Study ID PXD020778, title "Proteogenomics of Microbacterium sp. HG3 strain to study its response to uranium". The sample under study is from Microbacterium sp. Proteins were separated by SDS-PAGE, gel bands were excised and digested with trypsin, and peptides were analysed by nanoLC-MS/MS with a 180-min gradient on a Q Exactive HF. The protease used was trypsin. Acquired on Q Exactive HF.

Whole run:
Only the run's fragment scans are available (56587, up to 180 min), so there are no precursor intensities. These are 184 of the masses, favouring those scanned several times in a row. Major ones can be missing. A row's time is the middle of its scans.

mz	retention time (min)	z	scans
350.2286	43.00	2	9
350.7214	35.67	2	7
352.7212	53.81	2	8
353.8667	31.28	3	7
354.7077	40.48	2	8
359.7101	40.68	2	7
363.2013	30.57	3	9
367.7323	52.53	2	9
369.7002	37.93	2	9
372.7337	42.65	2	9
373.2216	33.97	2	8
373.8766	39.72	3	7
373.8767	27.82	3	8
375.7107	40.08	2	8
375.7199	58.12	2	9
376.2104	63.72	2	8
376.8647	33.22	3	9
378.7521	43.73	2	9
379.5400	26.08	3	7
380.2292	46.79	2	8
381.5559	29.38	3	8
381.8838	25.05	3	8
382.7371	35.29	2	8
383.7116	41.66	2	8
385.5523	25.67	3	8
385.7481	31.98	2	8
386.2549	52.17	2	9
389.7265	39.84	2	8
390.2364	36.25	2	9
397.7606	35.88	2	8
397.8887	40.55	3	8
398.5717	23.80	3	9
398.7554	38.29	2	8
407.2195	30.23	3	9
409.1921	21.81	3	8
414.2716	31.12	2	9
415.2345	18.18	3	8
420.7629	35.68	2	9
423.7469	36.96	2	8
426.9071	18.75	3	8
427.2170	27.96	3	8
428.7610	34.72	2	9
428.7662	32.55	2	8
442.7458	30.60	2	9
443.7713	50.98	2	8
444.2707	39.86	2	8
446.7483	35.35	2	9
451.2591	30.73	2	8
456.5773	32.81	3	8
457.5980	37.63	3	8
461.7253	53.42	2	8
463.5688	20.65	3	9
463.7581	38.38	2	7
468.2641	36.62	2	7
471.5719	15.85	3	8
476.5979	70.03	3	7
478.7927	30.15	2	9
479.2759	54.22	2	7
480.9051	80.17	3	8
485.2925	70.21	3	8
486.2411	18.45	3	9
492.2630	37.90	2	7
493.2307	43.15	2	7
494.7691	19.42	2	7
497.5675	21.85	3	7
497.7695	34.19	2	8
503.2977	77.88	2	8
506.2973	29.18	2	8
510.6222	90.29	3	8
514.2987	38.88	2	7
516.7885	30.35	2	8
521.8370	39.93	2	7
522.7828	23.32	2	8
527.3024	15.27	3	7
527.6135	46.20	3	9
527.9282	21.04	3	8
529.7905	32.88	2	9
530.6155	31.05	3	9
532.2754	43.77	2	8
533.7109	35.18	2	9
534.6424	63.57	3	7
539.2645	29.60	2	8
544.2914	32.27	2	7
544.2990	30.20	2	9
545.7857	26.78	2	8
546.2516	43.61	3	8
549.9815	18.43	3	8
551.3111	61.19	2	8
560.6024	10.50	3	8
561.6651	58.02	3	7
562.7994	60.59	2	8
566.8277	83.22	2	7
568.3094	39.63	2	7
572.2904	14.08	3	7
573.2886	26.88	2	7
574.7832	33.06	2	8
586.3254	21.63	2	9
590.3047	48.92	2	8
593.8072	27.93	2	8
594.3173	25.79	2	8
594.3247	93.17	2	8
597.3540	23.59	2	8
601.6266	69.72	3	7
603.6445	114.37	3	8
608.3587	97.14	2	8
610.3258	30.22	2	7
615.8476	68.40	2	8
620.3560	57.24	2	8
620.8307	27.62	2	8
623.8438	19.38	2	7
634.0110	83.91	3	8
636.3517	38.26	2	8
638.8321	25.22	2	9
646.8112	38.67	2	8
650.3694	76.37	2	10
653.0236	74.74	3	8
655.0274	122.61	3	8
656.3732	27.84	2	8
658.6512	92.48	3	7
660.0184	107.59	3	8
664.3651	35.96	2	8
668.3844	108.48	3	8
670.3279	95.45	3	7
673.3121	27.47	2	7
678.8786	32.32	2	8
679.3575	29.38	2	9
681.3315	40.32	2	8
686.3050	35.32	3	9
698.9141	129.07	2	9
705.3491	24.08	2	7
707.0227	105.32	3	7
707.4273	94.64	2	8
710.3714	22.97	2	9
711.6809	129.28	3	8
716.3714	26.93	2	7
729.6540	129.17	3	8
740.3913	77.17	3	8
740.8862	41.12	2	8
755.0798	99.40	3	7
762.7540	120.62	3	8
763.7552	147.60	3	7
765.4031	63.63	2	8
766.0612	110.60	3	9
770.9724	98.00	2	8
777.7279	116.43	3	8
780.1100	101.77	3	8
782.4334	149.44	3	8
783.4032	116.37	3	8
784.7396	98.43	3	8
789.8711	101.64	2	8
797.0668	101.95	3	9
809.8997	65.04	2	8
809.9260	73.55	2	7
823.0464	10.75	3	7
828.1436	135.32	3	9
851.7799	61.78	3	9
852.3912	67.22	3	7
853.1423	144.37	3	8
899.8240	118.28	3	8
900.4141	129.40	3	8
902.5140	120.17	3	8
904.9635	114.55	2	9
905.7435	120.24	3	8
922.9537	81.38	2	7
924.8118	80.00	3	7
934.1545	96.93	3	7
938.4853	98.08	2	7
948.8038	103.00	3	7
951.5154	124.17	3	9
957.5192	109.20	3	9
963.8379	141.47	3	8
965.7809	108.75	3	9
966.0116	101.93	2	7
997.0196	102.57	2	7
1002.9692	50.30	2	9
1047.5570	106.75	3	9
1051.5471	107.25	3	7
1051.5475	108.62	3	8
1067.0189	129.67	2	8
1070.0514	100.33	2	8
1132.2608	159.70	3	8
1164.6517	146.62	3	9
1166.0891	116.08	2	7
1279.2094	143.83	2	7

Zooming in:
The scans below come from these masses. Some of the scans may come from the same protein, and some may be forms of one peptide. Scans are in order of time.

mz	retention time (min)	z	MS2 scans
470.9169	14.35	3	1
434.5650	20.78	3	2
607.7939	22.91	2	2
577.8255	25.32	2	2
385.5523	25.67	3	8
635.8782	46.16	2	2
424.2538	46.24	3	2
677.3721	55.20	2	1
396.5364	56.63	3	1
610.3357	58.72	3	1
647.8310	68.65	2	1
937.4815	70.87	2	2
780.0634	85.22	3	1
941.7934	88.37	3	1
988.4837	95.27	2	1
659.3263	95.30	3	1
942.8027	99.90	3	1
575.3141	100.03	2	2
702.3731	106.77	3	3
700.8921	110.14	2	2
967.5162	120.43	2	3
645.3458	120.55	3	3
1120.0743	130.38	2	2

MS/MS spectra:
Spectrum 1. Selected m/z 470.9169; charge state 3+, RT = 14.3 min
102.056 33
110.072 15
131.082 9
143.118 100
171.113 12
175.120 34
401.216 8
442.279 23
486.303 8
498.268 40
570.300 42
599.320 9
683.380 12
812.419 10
Explained peaks:
immonium E 102.056
y1 175.120
y3 401.216
y4 498.268
b6 570.300
y5 599.320
b7 683.380
First choice: ARAEAALETPPER
Chance of being right: 99%

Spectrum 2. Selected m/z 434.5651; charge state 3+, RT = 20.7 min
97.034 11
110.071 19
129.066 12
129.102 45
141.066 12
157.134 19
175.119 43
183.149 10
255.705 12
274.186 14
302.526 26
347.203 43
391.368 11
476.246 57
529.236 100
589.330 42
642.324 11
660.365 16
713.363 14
Explained peaks:
internal-GA 129.066
y1 175.119
y3 347.203
y4 476.246
b5 529.236
y5 589.330
b6 642.324
y6 660.365
b7 713.363
First choice: REGADIAIETAR
Chance of being right: 99%

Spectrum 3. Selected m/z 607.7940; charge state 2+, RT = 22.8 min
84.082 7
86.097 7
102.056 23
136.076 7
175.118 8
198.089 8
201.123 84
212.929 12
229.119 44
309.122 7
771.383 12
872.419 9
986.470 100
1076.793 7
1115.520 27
Explained peaks:
immonium E 102.056
immonium Y 136.076
y1 175.118
a2 201.123
b2 229.119
y6 771.383
y7 872.419
y9 986.470
y10 1115.520
First choice: VEGGTYGNVYR
Chance of being right: 99%

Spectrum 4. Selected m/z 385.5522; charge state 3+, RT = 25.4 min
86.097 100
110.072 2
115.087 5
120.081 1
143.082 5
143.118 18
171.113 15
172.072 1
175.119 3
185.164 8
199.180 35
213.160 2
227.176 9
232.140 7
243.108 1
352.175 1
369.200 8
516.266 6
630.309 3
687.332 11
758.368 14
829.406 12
Explained peaks:
immonium L/I 86.097
immonium H 110.072
internal-AA-CO 115.087
immonium F 120.081
internal-AA 143.082
internal-VA-CO 143.118
internal-VA 171.113
internal-GN 172.072
y1 175.119
internal-IV-CO 185.164
a2 199.180
internal-IV 213.160
b2 227.176
y2 232.140
internal-AGN 243.108
y3-NH3 352.175
y3 369.200
y4 516.266
y5 630.309
y6 687.332
y7 758.368
y8 829.406
First choice: IIVAAGNFHGR
Chance of being right: 99%

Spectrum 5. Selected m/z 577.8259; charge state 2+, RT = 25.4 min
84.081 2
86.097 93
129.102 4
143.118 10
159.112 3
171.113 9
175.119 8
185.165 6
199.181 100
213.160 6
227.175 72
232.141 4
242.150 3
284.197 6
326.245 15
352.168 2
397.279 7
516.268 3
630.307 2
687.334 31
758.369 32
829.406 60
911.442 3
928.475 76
The same neutral mass as scan 4, at another charge and at about the same time. The peaks in common include that scan's b2, y1, y2, y4, y5, y6, y7 and y8.
Explained peaks:
immonium L/I 86.097
internal-VA-CO 143.118
internal-VA 171.113
y1 175.119
internal-IV-CO 185.165
a2 199.181
internal-IV 213.160
b2 227.175
y2 232.141
internal-VAA 242.150
internal-IVA 284.197
b3 326.245
b4 397.279
y4 516.268
y5 630.307
y6 687.334
y7 758.369
y8 829.406
y9-NH3 911.442
y9 928.475
First choice: IIVAAGNFHGR
Chance of being right: 99%

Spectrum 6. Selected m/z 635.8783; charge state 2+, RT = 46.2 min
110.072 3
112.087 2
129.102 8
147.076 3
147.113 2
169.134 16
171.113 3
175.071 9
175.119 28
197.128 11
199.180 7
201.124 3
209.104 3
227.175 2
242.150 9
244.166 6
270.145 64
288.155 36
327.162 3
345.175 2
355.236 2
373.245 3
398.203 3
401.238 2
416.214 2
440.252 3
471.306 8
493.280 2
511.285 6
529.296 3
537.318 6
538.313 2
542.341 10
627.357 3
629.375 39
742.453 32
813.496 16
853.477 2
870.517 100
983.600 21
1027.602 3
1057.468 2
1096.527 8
Explained peaks:
immonium R-NH3 112.087
y1-H2O 129.102
a2 147.076
y1 147.113
internal-IG 171.113
b2 175.071
internal-LI-CO 199.180
internal-SL 201.124
internal-LI 227.175
internal-IGA 242.150
y2 244.166
b3-H2O 270.145
b3 288.155
internal-LIGA 355.236
a4 373.245
b4 401.238
b5-H2O 440.252
y4 471.306
b6-H2O 511.285
b6 529.296
y5 542.341
precursor-NH3(2+) 627.357
y6 629.375
y7 742.453
y8 813.496
b10-H2O 853.477
y9 870.517
y10 983.600
b11 1027.602
First choice: SSLIGAISAARPK
Chance of being right: 99%

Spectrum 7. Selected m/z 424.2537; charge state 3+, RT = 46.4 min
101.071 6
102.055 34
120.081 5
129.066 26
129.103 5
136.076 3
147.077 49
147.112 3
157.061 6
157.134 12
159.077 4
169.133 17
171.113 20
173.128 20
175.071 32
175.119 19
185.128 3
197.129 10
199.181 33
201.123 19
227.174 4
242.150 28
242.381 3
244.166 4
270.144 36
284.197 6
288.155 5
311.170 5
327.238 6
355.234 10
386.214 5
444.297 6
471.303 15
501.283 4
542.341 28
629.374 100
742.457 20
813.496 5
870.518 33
Same neutral mass as scan 6, at another charge and at about the same time. Shared peaks include scan 6's y1, y2, y4, y5, y6, y7, y8 and y9.
Explained peaks:
internal-GA-CO 101.071
internal-GA 129.066
y1-H2O 129.103
a2 147.077
y1 147.112
b2-H2O 157.061
internal-AI-CO 157.134
internal-SA 159.077
internal-IG 171.113
internal-SL-CO 173.128
b2 175.071
internal-AI 185.128
internal-LI-CO 199.181
internal-SL 201.123
internal-LI 227.174
internal-IGA 242.150
y2 244.166
b3-H2O 270.144
internal-LIG 284.197
b3 288.155
internal-LIGA 355.234
internal-SAAR 386.214
y4 471.303
y5 542.341
y6 629.374
y7 742.457
y8 813.496
y9 870.518
First choice: SSLIGAISAARPK
Chance of being right: 99%

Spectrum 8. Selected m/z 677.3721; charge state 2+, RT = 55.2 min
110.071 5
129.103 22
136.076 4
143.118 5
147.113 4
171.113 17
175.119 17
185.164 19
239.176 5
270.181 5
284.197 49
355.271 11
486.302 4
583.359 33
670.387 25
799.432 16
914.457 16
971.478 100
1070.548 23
Explained peaks:
a2 143.118
b2 171.113
y1 175.119
internal-GLV 270.181
b3 284.197
y4 486.302
y5 583.359
y6 670.387
y7 799.432
y8 914.457
y9 971.478
y10 1070.548
First choice: LGLVGDESPPITR
Chance of being right: 99%

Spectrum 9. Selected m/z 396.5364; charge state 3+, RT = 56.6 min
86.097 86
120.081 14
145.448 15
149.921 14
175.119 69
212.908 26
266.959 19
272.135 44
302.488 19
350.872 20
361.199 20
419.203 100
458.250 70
Explained peaks:
immonium F 120.081
y1 175.119
b2 272.135
y2 361.199
b3 419.203
y3 458.250
First choice: DRFPVDPWR
Chance of being right: 99%

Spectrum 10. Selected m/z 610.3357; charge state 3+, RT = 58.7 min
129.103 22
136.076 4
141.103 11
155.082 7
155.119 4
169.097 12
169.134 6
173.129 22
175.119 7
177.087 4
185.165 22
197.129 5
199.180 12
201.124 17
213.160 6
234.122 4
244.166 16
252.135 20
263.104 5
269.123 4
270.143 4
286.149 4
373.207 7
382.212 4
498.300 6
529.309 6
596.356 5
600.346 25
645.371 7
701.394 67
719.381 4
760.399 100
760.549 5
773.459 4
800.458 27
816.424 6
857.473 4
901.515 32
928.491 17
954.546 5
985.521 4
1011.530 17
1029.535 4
Explained peaks:
internal-PA-CO 141.103
internal-PA 169.097
internal-PV-CO 169.134
internal-TV-CO 173.129
y2 177.087
internal-IV-CO 185.165
internal-PV 197.129
internal-TV 201.124
internal-IV 213.160
internal-PAT-H2O 252.135
internal-FD 263.104
b2-NH3 269.123
internal-PAT 270.143
b2 286.149
y4 373.207
b3-NH3 382.212
b4 498.300
y5 529.309
y6 600.346
b5 645.371
y7 701.394
b6 760.399
y8 800.458
y9 901.515
b8 928.491
y10-H2O 954.546
b9-H2O 1011.530
b9 1029.535
First choice: ERIVFDPATVTARPVAS
Chance of being right: 99%

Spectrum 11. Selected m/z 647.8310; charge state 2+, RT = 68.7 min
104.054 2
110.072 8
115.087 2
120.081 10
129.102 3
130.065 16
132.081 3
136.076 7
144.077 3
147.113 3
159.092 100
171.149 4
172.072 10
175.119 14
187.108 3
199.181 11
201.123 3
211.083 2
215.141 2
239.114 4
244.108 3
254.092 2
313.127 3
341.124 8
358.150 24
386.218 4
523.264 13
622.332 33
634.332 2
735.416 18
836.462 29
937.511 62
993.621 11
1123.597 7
Explained peaks:
immonium Y 136.076
a2 144.077
immonium W 159.092
b2 172.072
y1 175.119
internal-TI 215.141
internal-GW 244.108
b3-NH3 341.124
b3 358.150
y4 523.264
y5 622.332
y6 735.416
y7 836.462
y8 937.511
y9 1123.597
First choice: NGWTTIVNYAR
Chance of being right: 99%

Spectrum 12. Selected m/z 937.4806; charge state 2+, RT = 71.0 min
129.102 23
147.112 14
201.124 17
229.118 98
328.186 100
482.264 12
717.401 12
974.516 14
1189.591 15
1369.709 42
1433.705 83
Explained peaks:
y1-H2O 129.102
y1 147.112
a2 201.124
b2 229.118
b3 328.186
y7 717.401
y10 974.516
y12 1189.591
y14 1433.705
First choice: DLVLPM[Oxidation]NTGAEAVETGIK
Chance of being right: 90%

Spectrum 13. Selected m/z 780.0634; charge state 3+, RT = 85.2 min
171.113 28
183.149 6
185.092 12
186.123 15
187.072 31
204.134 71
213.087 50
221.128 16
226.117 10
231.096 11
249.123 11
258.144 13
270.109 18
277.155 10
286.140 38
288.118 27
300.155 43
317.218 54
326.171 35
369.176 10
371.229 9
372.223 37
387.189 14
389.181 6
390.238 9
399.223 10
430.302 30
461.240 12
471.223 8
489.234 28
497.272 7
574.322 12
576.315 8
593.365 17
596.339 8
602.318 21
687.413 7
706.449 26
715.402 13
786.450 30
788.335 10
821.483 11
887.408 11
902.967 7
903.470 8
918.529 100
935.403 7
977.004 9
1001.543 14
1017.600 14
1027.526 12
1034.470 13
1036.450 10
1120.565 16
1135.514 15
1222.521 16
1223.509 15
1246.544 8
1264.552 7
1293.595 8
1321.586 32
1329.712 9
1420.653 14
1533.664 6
Explained peaks:
y2-H2O 186.123
y2 204.134
a3 258.144
internal-GET-H2O 270.109
b3 286.140
internal-GET 288.118
y3 317.218
internal-PDL 326.171
b4-H2O 369.176
b4 387.189
internal-LYL 390.238
y4 430.302
internal-PDLY 489.234
y5 593.365
internal-PDLYL 602.318
y6 706.449
internal-PDLYLL 715.402
y7 821.483
y16(2+) 902.967
y16(2+) iso1 903.470
y8 918.529
y9 1017.600
b9 1036.450
b11 1222.521
a12 1293.595
b12 1321.586
b13 1420.653
First choice: VGETFAC[Carbamidomethyl]DREGVVPDLYLLGK
Chance of being right: 99%

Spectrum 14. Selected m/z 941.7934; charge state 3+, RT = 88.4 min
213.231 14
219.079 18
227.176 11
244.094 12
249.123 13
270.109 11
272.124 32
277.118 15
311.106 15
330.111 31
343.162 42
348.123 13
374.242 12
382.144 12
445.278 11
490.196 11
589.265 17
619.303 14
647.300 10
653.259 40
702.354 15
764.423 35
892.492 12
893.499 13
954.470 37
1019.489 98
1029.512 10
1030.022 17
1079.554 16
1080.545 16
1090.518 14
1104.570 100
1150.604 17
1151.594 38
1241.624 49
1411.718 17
Explained peaks:
b3 272.124
internal-EAM[Oxidation]-H2O 330.111
b4 343.162
internal-EAM[Oxidation] 348.123
internal-LFL 374.242
internal-AM[Oxidation]Y 382.144
b5 490.196
b6-CH4SO 589.265
internal-PYSEGL 647.300
b6 653.259
y6 764.423
y18(2+) 1029.512
y18(2+) iso1 1030.022
y9 1104.570
y10 1241.624
y12 1411.718
First choice: AAEAM[Oxidation]YIPYSEGLGIHPQDSLFLER
Chance of being right: 90%

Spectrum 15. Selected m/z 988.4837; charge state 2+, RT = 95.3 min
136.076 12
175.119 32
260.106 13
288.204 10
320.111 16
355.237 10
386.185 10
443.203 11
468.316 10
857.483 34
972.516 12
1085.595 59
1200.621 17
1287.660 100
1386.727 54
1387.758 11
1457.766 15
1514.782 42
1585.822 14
Explained peaks:
y1 175.119
internal-GMA 260.106
y2 288.204
b3 320.111
y9 857.483
y10 972.516
y11 1085.595
y12 1200.621
y13 1287.660
y14 1386.727
y15 1457.766
y16 1514.782
y17 1585.822
First choice: MGMAAGAVSDLDGDALAAALR
Chance of being right: 99%

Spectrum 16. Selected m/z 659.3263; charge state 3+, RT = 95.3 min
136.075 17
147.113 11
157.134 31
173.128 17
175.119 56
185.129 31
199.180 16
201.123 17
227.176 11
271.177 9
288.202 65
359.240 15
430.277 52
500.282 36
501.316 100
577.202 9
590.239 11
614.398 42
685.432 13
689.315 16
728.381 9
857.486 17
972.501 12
Same neutral mass as scan 15, in a different charge state and at about the same time. Shared peaks include scan 15's y1, y2, y9 and y10.
Explained peaks:
internal-AL-CO 157.134
y1 175.119
internal-AL 185.129
y2-NH3 271.177
y2 288.202
y3 359.240
y4 430.277
y5 501.316
b7 590.239
y6 614.398
y7 685.432
b8 689.315
y9 857.486
y10 972.501
First choice: MGMAAGAVSDLDGDALAAALR
Chance of being right: 99%

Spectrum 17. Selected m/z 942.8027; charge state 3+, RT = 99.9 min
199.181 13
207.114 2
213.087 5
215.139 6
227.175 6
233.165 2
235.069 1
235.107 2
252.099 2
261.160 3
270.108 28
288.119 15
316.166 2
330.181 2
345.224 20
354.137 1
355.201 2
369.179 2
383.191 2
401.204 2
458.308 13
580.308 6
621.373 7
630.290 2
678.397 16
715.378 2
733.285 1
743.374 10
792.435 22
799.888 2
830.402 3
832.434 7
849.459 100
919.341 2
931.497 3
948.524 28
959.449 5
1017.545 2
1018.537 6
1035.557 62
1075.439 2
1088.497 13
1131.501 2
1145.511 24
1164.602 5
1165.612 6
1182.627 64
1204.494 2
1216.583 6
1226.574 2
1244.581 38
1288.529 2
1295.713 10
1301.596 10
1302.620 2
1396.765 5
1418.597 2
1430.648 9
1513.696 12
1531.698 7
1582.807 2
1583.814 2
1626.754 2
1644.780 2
Explained peaks:
a2 199.181
internal-FS-CO 207.114
internal-TL 215.139
b2 227.175
internal-LF-CO 233.165
internal-FS 235.107
internal-LF 261.160
internal-GET-H2O 270.108
internal-GET 288.119
y3 345.224
internal-GETL 401.204
y4 458.308
b5 580.308
y5 621.373
y6 678.397
a6 715.378
b6 743.374
y7 792.435
b7 830.402
y8-NH3 832.434
y8 849.459
y9-NH3 931.497
y9 948.524
b8 959.449
y10-H2O 1017.545
y10-NH3 1018.537
y10 1035.557
b9 1088.497
b10 1145.511
y11-NH3 1165.612
y11 1182.627
a11 1216.583
b11-H2O 1226.574
b11 1244.581
y12 1295.713
b12 1301.596
y13 1396.765
b13 1430.648
b14-H2O 1513.696
b14 1531.698
b15-H2O 1626.754
b15 1644.780
First choice: LIDTHYSEEGVGETLFSVGNGYLGLR
Chance of being right: 99%

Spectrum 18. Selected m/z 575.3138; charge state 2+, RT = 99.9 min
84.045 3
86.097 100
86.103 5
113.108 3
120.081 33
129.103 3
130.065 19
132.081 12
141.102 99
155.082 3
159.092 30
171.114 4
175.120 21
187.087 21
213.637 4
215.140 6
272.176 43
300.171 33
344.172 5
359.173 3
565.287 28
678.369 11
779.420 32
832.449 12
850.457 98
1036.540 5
Explained peaks:
immonium L/I 86.097
immonium F 120.081
immonium W 159.092
internal-LG 171.114
y1 175.120
internal-TL 215.140
a2 272.176
b2 300.171
y2-NH3 344.172
internal-WAT 359.173
y4 565.287
y5 678.369
y6 779.420
y7-H2O 832.449
y7 850.457
y8 1036.540
First choice: LWATLGFWR
Chance of being right: 99%

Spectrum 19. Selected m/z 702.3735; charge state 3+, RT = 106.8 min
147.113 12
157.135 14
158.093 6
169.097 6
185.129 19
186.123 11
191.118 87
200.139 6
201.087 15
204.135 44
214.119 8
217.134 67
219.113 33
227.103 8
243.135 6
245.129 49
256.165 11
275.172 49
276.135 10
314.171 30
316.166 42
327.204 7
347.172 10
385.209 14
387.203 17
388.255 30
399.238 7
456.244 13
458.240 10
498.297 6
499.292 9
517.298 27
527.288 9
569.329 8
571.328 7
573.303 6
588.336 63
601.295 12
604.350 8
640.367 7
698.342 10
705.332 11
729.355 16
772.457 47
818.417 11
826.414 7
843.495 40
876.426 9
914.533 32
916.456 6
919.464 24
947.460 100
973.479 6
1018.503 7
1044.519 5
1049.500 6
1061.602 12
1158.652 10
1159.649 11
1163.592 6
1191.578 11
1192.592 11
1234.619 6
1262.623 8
Explained peaks:
y1 147.113
internal-AL-CO 157.135
internal-AL 185.129
y2-H2O 186.123
a2 191.118
internal-AE 201.087
y2 204.135
internal-AAA 214.119
internal-PF-CO 217.134
b2 219.113
internal-EP 227.103
internal-LE 243.135
internal-PF 245.129
internal-AAL 256.165
y3 275.172
internal-FQ 276.135
internal-LAE 314.171
internal-PFA 316.166
internal-AAAL 327.204
b3 347.172
internal-ALAE 385.209
internal-PFAA 387.203
y4 388.255
internal-RLE 399.238
internal-PFAAA 458.240
y5-H2O 499.292
y5 517.298
internal-PFAAAL 571.328
y6 588.336
b6 705.332
y8 772.457
b7 818.417
y9 843.495
y10 914.533
a8 919.464
b8 947.460
b9 1044.519
y11 1061.602
y12 1158.652
y12 iso1 1159.649
a10 1163.592
b10 1191.578
b10 iso1 1192.592
a11 1234.619
b11 1262.623
First choice: AFQSDRLEPFAAALAELAGK
Chance of being right: 99%

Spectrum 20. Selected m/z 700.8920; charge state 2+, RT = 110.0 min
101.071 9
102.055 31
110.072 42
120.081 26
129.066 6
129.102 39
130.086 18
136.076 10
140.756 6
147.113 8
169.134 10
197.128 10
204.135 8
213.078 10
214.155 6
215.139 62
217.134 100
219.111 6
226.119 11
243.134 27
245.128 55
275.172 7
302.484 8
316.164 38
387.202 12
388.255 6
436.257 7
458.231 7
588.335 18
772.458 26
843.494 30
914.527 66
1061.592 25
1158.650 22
Relative to scan 19, this peptide measures about 704.33 Da lighter. Shared peaks include that scan's y3, y4, y6, y8, y9, y10, y11 and y12. Moved by the same mass: that scan's b8 to 243.134 (b2 here).
Explained peaks:
internal-AG-CO 101.071
immonium E 102.055
immonium F 120.081
internal-AG 129.066
y1-H2O 129.102
y1-NH3 130.086
y1 147.113
y2 204.135
a2 215.139
internal-PF-CO 217.134
internal-FA 219.111
b2 243.134
internal-PF 245.128
y3 275.172
internal-PFA 316.164
internal-PFAA 387.202
y4 388.255
y6 588.335
y8 772.458
y9 843.494
y10 914.527
y11 1061.592
y12 1158.650
First choice: LEPFAAALAELAGK
Chance of being right: 99%

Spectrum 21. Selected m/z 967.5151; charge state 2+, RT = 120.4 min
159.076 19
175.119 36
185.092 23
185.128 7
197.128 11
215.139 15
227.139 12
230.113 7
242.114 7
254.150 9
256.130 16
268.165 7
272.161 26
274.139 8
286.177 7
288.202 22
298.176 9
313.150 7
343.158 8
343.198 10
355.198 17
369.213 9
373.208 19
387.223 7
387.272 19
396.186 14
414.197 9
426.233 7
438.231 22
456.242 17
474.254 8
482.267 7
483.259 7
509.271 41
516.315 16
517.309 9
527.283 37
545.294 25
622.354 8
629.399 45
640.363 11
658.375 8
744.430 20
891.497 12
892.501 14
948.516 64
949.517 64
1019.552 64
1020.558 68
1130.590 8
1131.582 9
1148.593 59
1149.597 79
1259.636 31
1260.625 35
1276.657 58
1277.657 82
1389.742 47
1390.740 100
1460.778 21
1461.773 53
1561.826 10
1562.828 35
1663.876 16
Explained peaks:
b2 159.076
y1 175.119
internal-AL 185.128
internal-LT-H2O 197.128
internal-LT 215.139
b3-H2O 254.150
internal-TTA-H2O 256.130
internal-ALT-H2O 268.165
b3 272.161
internal-TTA 274.139
internal-ALT 286.177
y2 288.202
b4-H2O 355.198
b4 373.208
internal-ALTT 387.223
y3 387.272
b5-H2O 456.242
b5 474.254
y4 516.315
b6-H2O 527.283
b6 545.294
y5 629.399
b7-H2O 640.363
b7 658.375
y6 744.430
y7 891.497
y7 iso1 892.501
y8 948.516
y8 iso1 949.517
y9 1019.552
y9 iso1 1020.558
y10-H2O 1130.590
y10-NH3 1131.582
y10 1148.593
y10 iso1 1149.597
y11-NH3 1259.636
y11 1276.657
y11 iso1 1277.657
y12 1389.742
y13 1460.778
y14 1561.826
First choice: SALTTALQEAGFDIEVLR
Chance of being right: 99%

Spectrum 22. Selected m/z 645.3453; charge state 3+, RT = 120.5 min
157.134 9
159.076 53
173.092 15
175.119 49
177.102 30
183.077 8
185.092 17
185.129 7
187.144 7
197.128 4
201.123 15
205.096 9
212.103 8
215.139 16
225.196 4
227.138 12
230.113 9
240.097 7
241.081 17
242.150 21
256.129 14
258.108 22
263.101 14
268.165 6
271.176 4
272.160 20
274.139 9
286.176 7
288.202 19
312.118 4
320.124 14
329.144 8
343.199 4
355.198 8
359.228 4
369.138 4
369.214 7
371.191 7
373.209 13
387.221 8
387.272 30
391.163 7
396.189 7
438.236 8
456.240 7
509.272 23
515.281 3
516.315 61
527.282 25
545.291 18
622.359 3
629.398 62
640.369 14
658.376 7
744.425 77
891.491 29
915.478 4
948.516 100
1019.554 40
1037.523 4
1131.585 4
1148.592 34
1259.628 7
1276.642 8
Same neutral mass as scan 21, in a different charge state and at about the same time. Shared peaks include scan 21's y4, y5, y6, y7, y8, y9, y10 and y11.
Explained peaks:
internal-AL-CO 157.134
b2 159.076
internal-TA 173.092
y1 175.119
internal-GF-CO 177.102
internal-AL 185.129
internal-LT-CO 187.144
internal-LT-H2O 197.128
internal-GF 205.096
internal-LT 215.139
internal-QE-CO 230.113
internal-QE-H2O 240.097
internal-LQ 242.150
internal-TTA-H2O 256.129
internal-QE 258.108
internal-FD 263.101
internal-ALT-H2O 268.165
y2-NH3 271.176
b3 272.160
internal-TTA 274.139
internal-ALT 286.176
y2 288.202
internal-GFD 320.124
internal-QEA 329.144
b4-H2O 355.198
internal-LQE 371.191
b4 373.209
internal-ALTT 387.221
y3 387.272
internal-AGFD 391.163
b5-H2O 456.240
y4 516.315
b6-H2O 527.282
b6 545.291
y5 629.398
b7-H2O 640.369
b7 658.376
y6 744.425
y7 891.491
b9 915.478
y8 948.516
y9 1019.554
y10 1148.592
y11-NH3 1259.628
y11 1276.642
First choice: SALTTALQEAGFDIEVLR
Chance of being right: 99%

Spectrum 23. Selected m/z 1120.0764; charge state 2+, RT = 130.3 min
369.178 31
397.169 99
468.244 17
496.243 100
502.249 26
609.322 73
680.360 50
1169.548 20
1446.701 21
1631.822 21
Explained peaks:
a4 369.178
b4 397.169
a5 468.244
b5 496.243
y4 502.249
b6 609.322
b7 680.360
y12 1446.701
First choice: [Gln->pyro-Glu]-QADVVLALFLQGNHFTPEEK
Chance of being right: 90%

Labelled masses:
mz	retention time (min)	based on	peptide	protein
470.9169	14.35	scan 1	ARAEAALETPPER	obgE
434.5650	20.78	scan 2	REGADIAIETAR	Kojibiose phosphorylase (A0A4Y4B456)
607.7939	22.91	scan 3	VEGGTYGNVYR	obgE
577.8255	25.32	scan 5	IIVAAGNFHGR	rocD
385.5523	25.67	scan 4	IIVAAGNFHGR	rocD
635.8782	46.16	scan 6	SSLIGAISAARPK	obgE
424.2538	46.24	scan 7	SSLIGAISAARPK	obgE
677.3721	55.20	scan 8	LGLVGDESPPITR	-
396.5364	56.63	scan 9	DRFPVDPWR	Kojibiose phosphorylase (A0A4Y4B456)
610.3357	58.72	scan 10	ERIVFDPATVTARPVAS	-
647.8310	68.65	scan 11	NGWTTIVNYAR	AI-2E family transporter (A0ACD4B3F3)
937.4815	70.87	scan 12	DLVLPM[Oxidation]NTGAEAVETGIK	rocD
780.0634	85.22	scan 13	VGETFAC[Carbamidomethyl]DREGVVPDLYLLGK	rocD
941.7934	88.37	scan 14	AAEAM[Oxidation]YIPYSEGLGIHPQDSLFLER	Kojibiose phosphorylase (A0A4Y4B456)
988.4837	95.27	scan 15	MGMAAGAVSDLDGDALAAALR	-
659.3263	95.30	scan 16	MGMAAGAVSDLDGDALAAALR	-
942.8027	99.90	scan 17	LIDTHYSEEGVGETLFSVGNGYLGLR	Kojibiose phosphorylase (A0A4Y4B456)
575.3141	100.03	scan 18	LWATLGFWR	Kojibiose phosphorylase (A0A4Y4B456)
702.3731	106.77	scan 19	AFQSDRLEPFAAALAELAGK	rocD
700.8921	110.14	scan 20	LEPFAAALAELAGK	rocD
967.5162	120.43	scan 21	SALTTALQEAGFDIEVLR	-
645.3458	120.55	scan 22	SALTTALQEAGFDIEVLR	-
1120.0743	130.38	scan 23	[Gln->pyro-Glu]-QADVVLALFLQGNHFTPEEK	Kojibiose phosphorylase (A0A4Y4B456)

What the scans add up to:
- Scans 1, 3, 6 and 7: 3 peptides of GTPase Obg (obgE, A0AAJ5VDY9, Microbacterium maritypicum). These scans cover residues 173-185, 338-350 and 366-376 of its 499 residues.
- Scans 2, 9, 14, 17, 18 and 23: 6 peptides of Kojibiose phosphorylase (MLI01_04840, A0A4Y4B456, Microbacterium maritypicum). These scans cover residues 5-39, 463-483, 566-590 and 622-641 of its 834 residues.
- Scans 4, 5, 12, 13, 19 and 20: 5 peptides of ornithine aminotransferase (rocD, A0AAJ5VAC7, Microbacterium maritypicum). These scans cover residues 79-116, 135-145 and 236-256 of its 401 residues.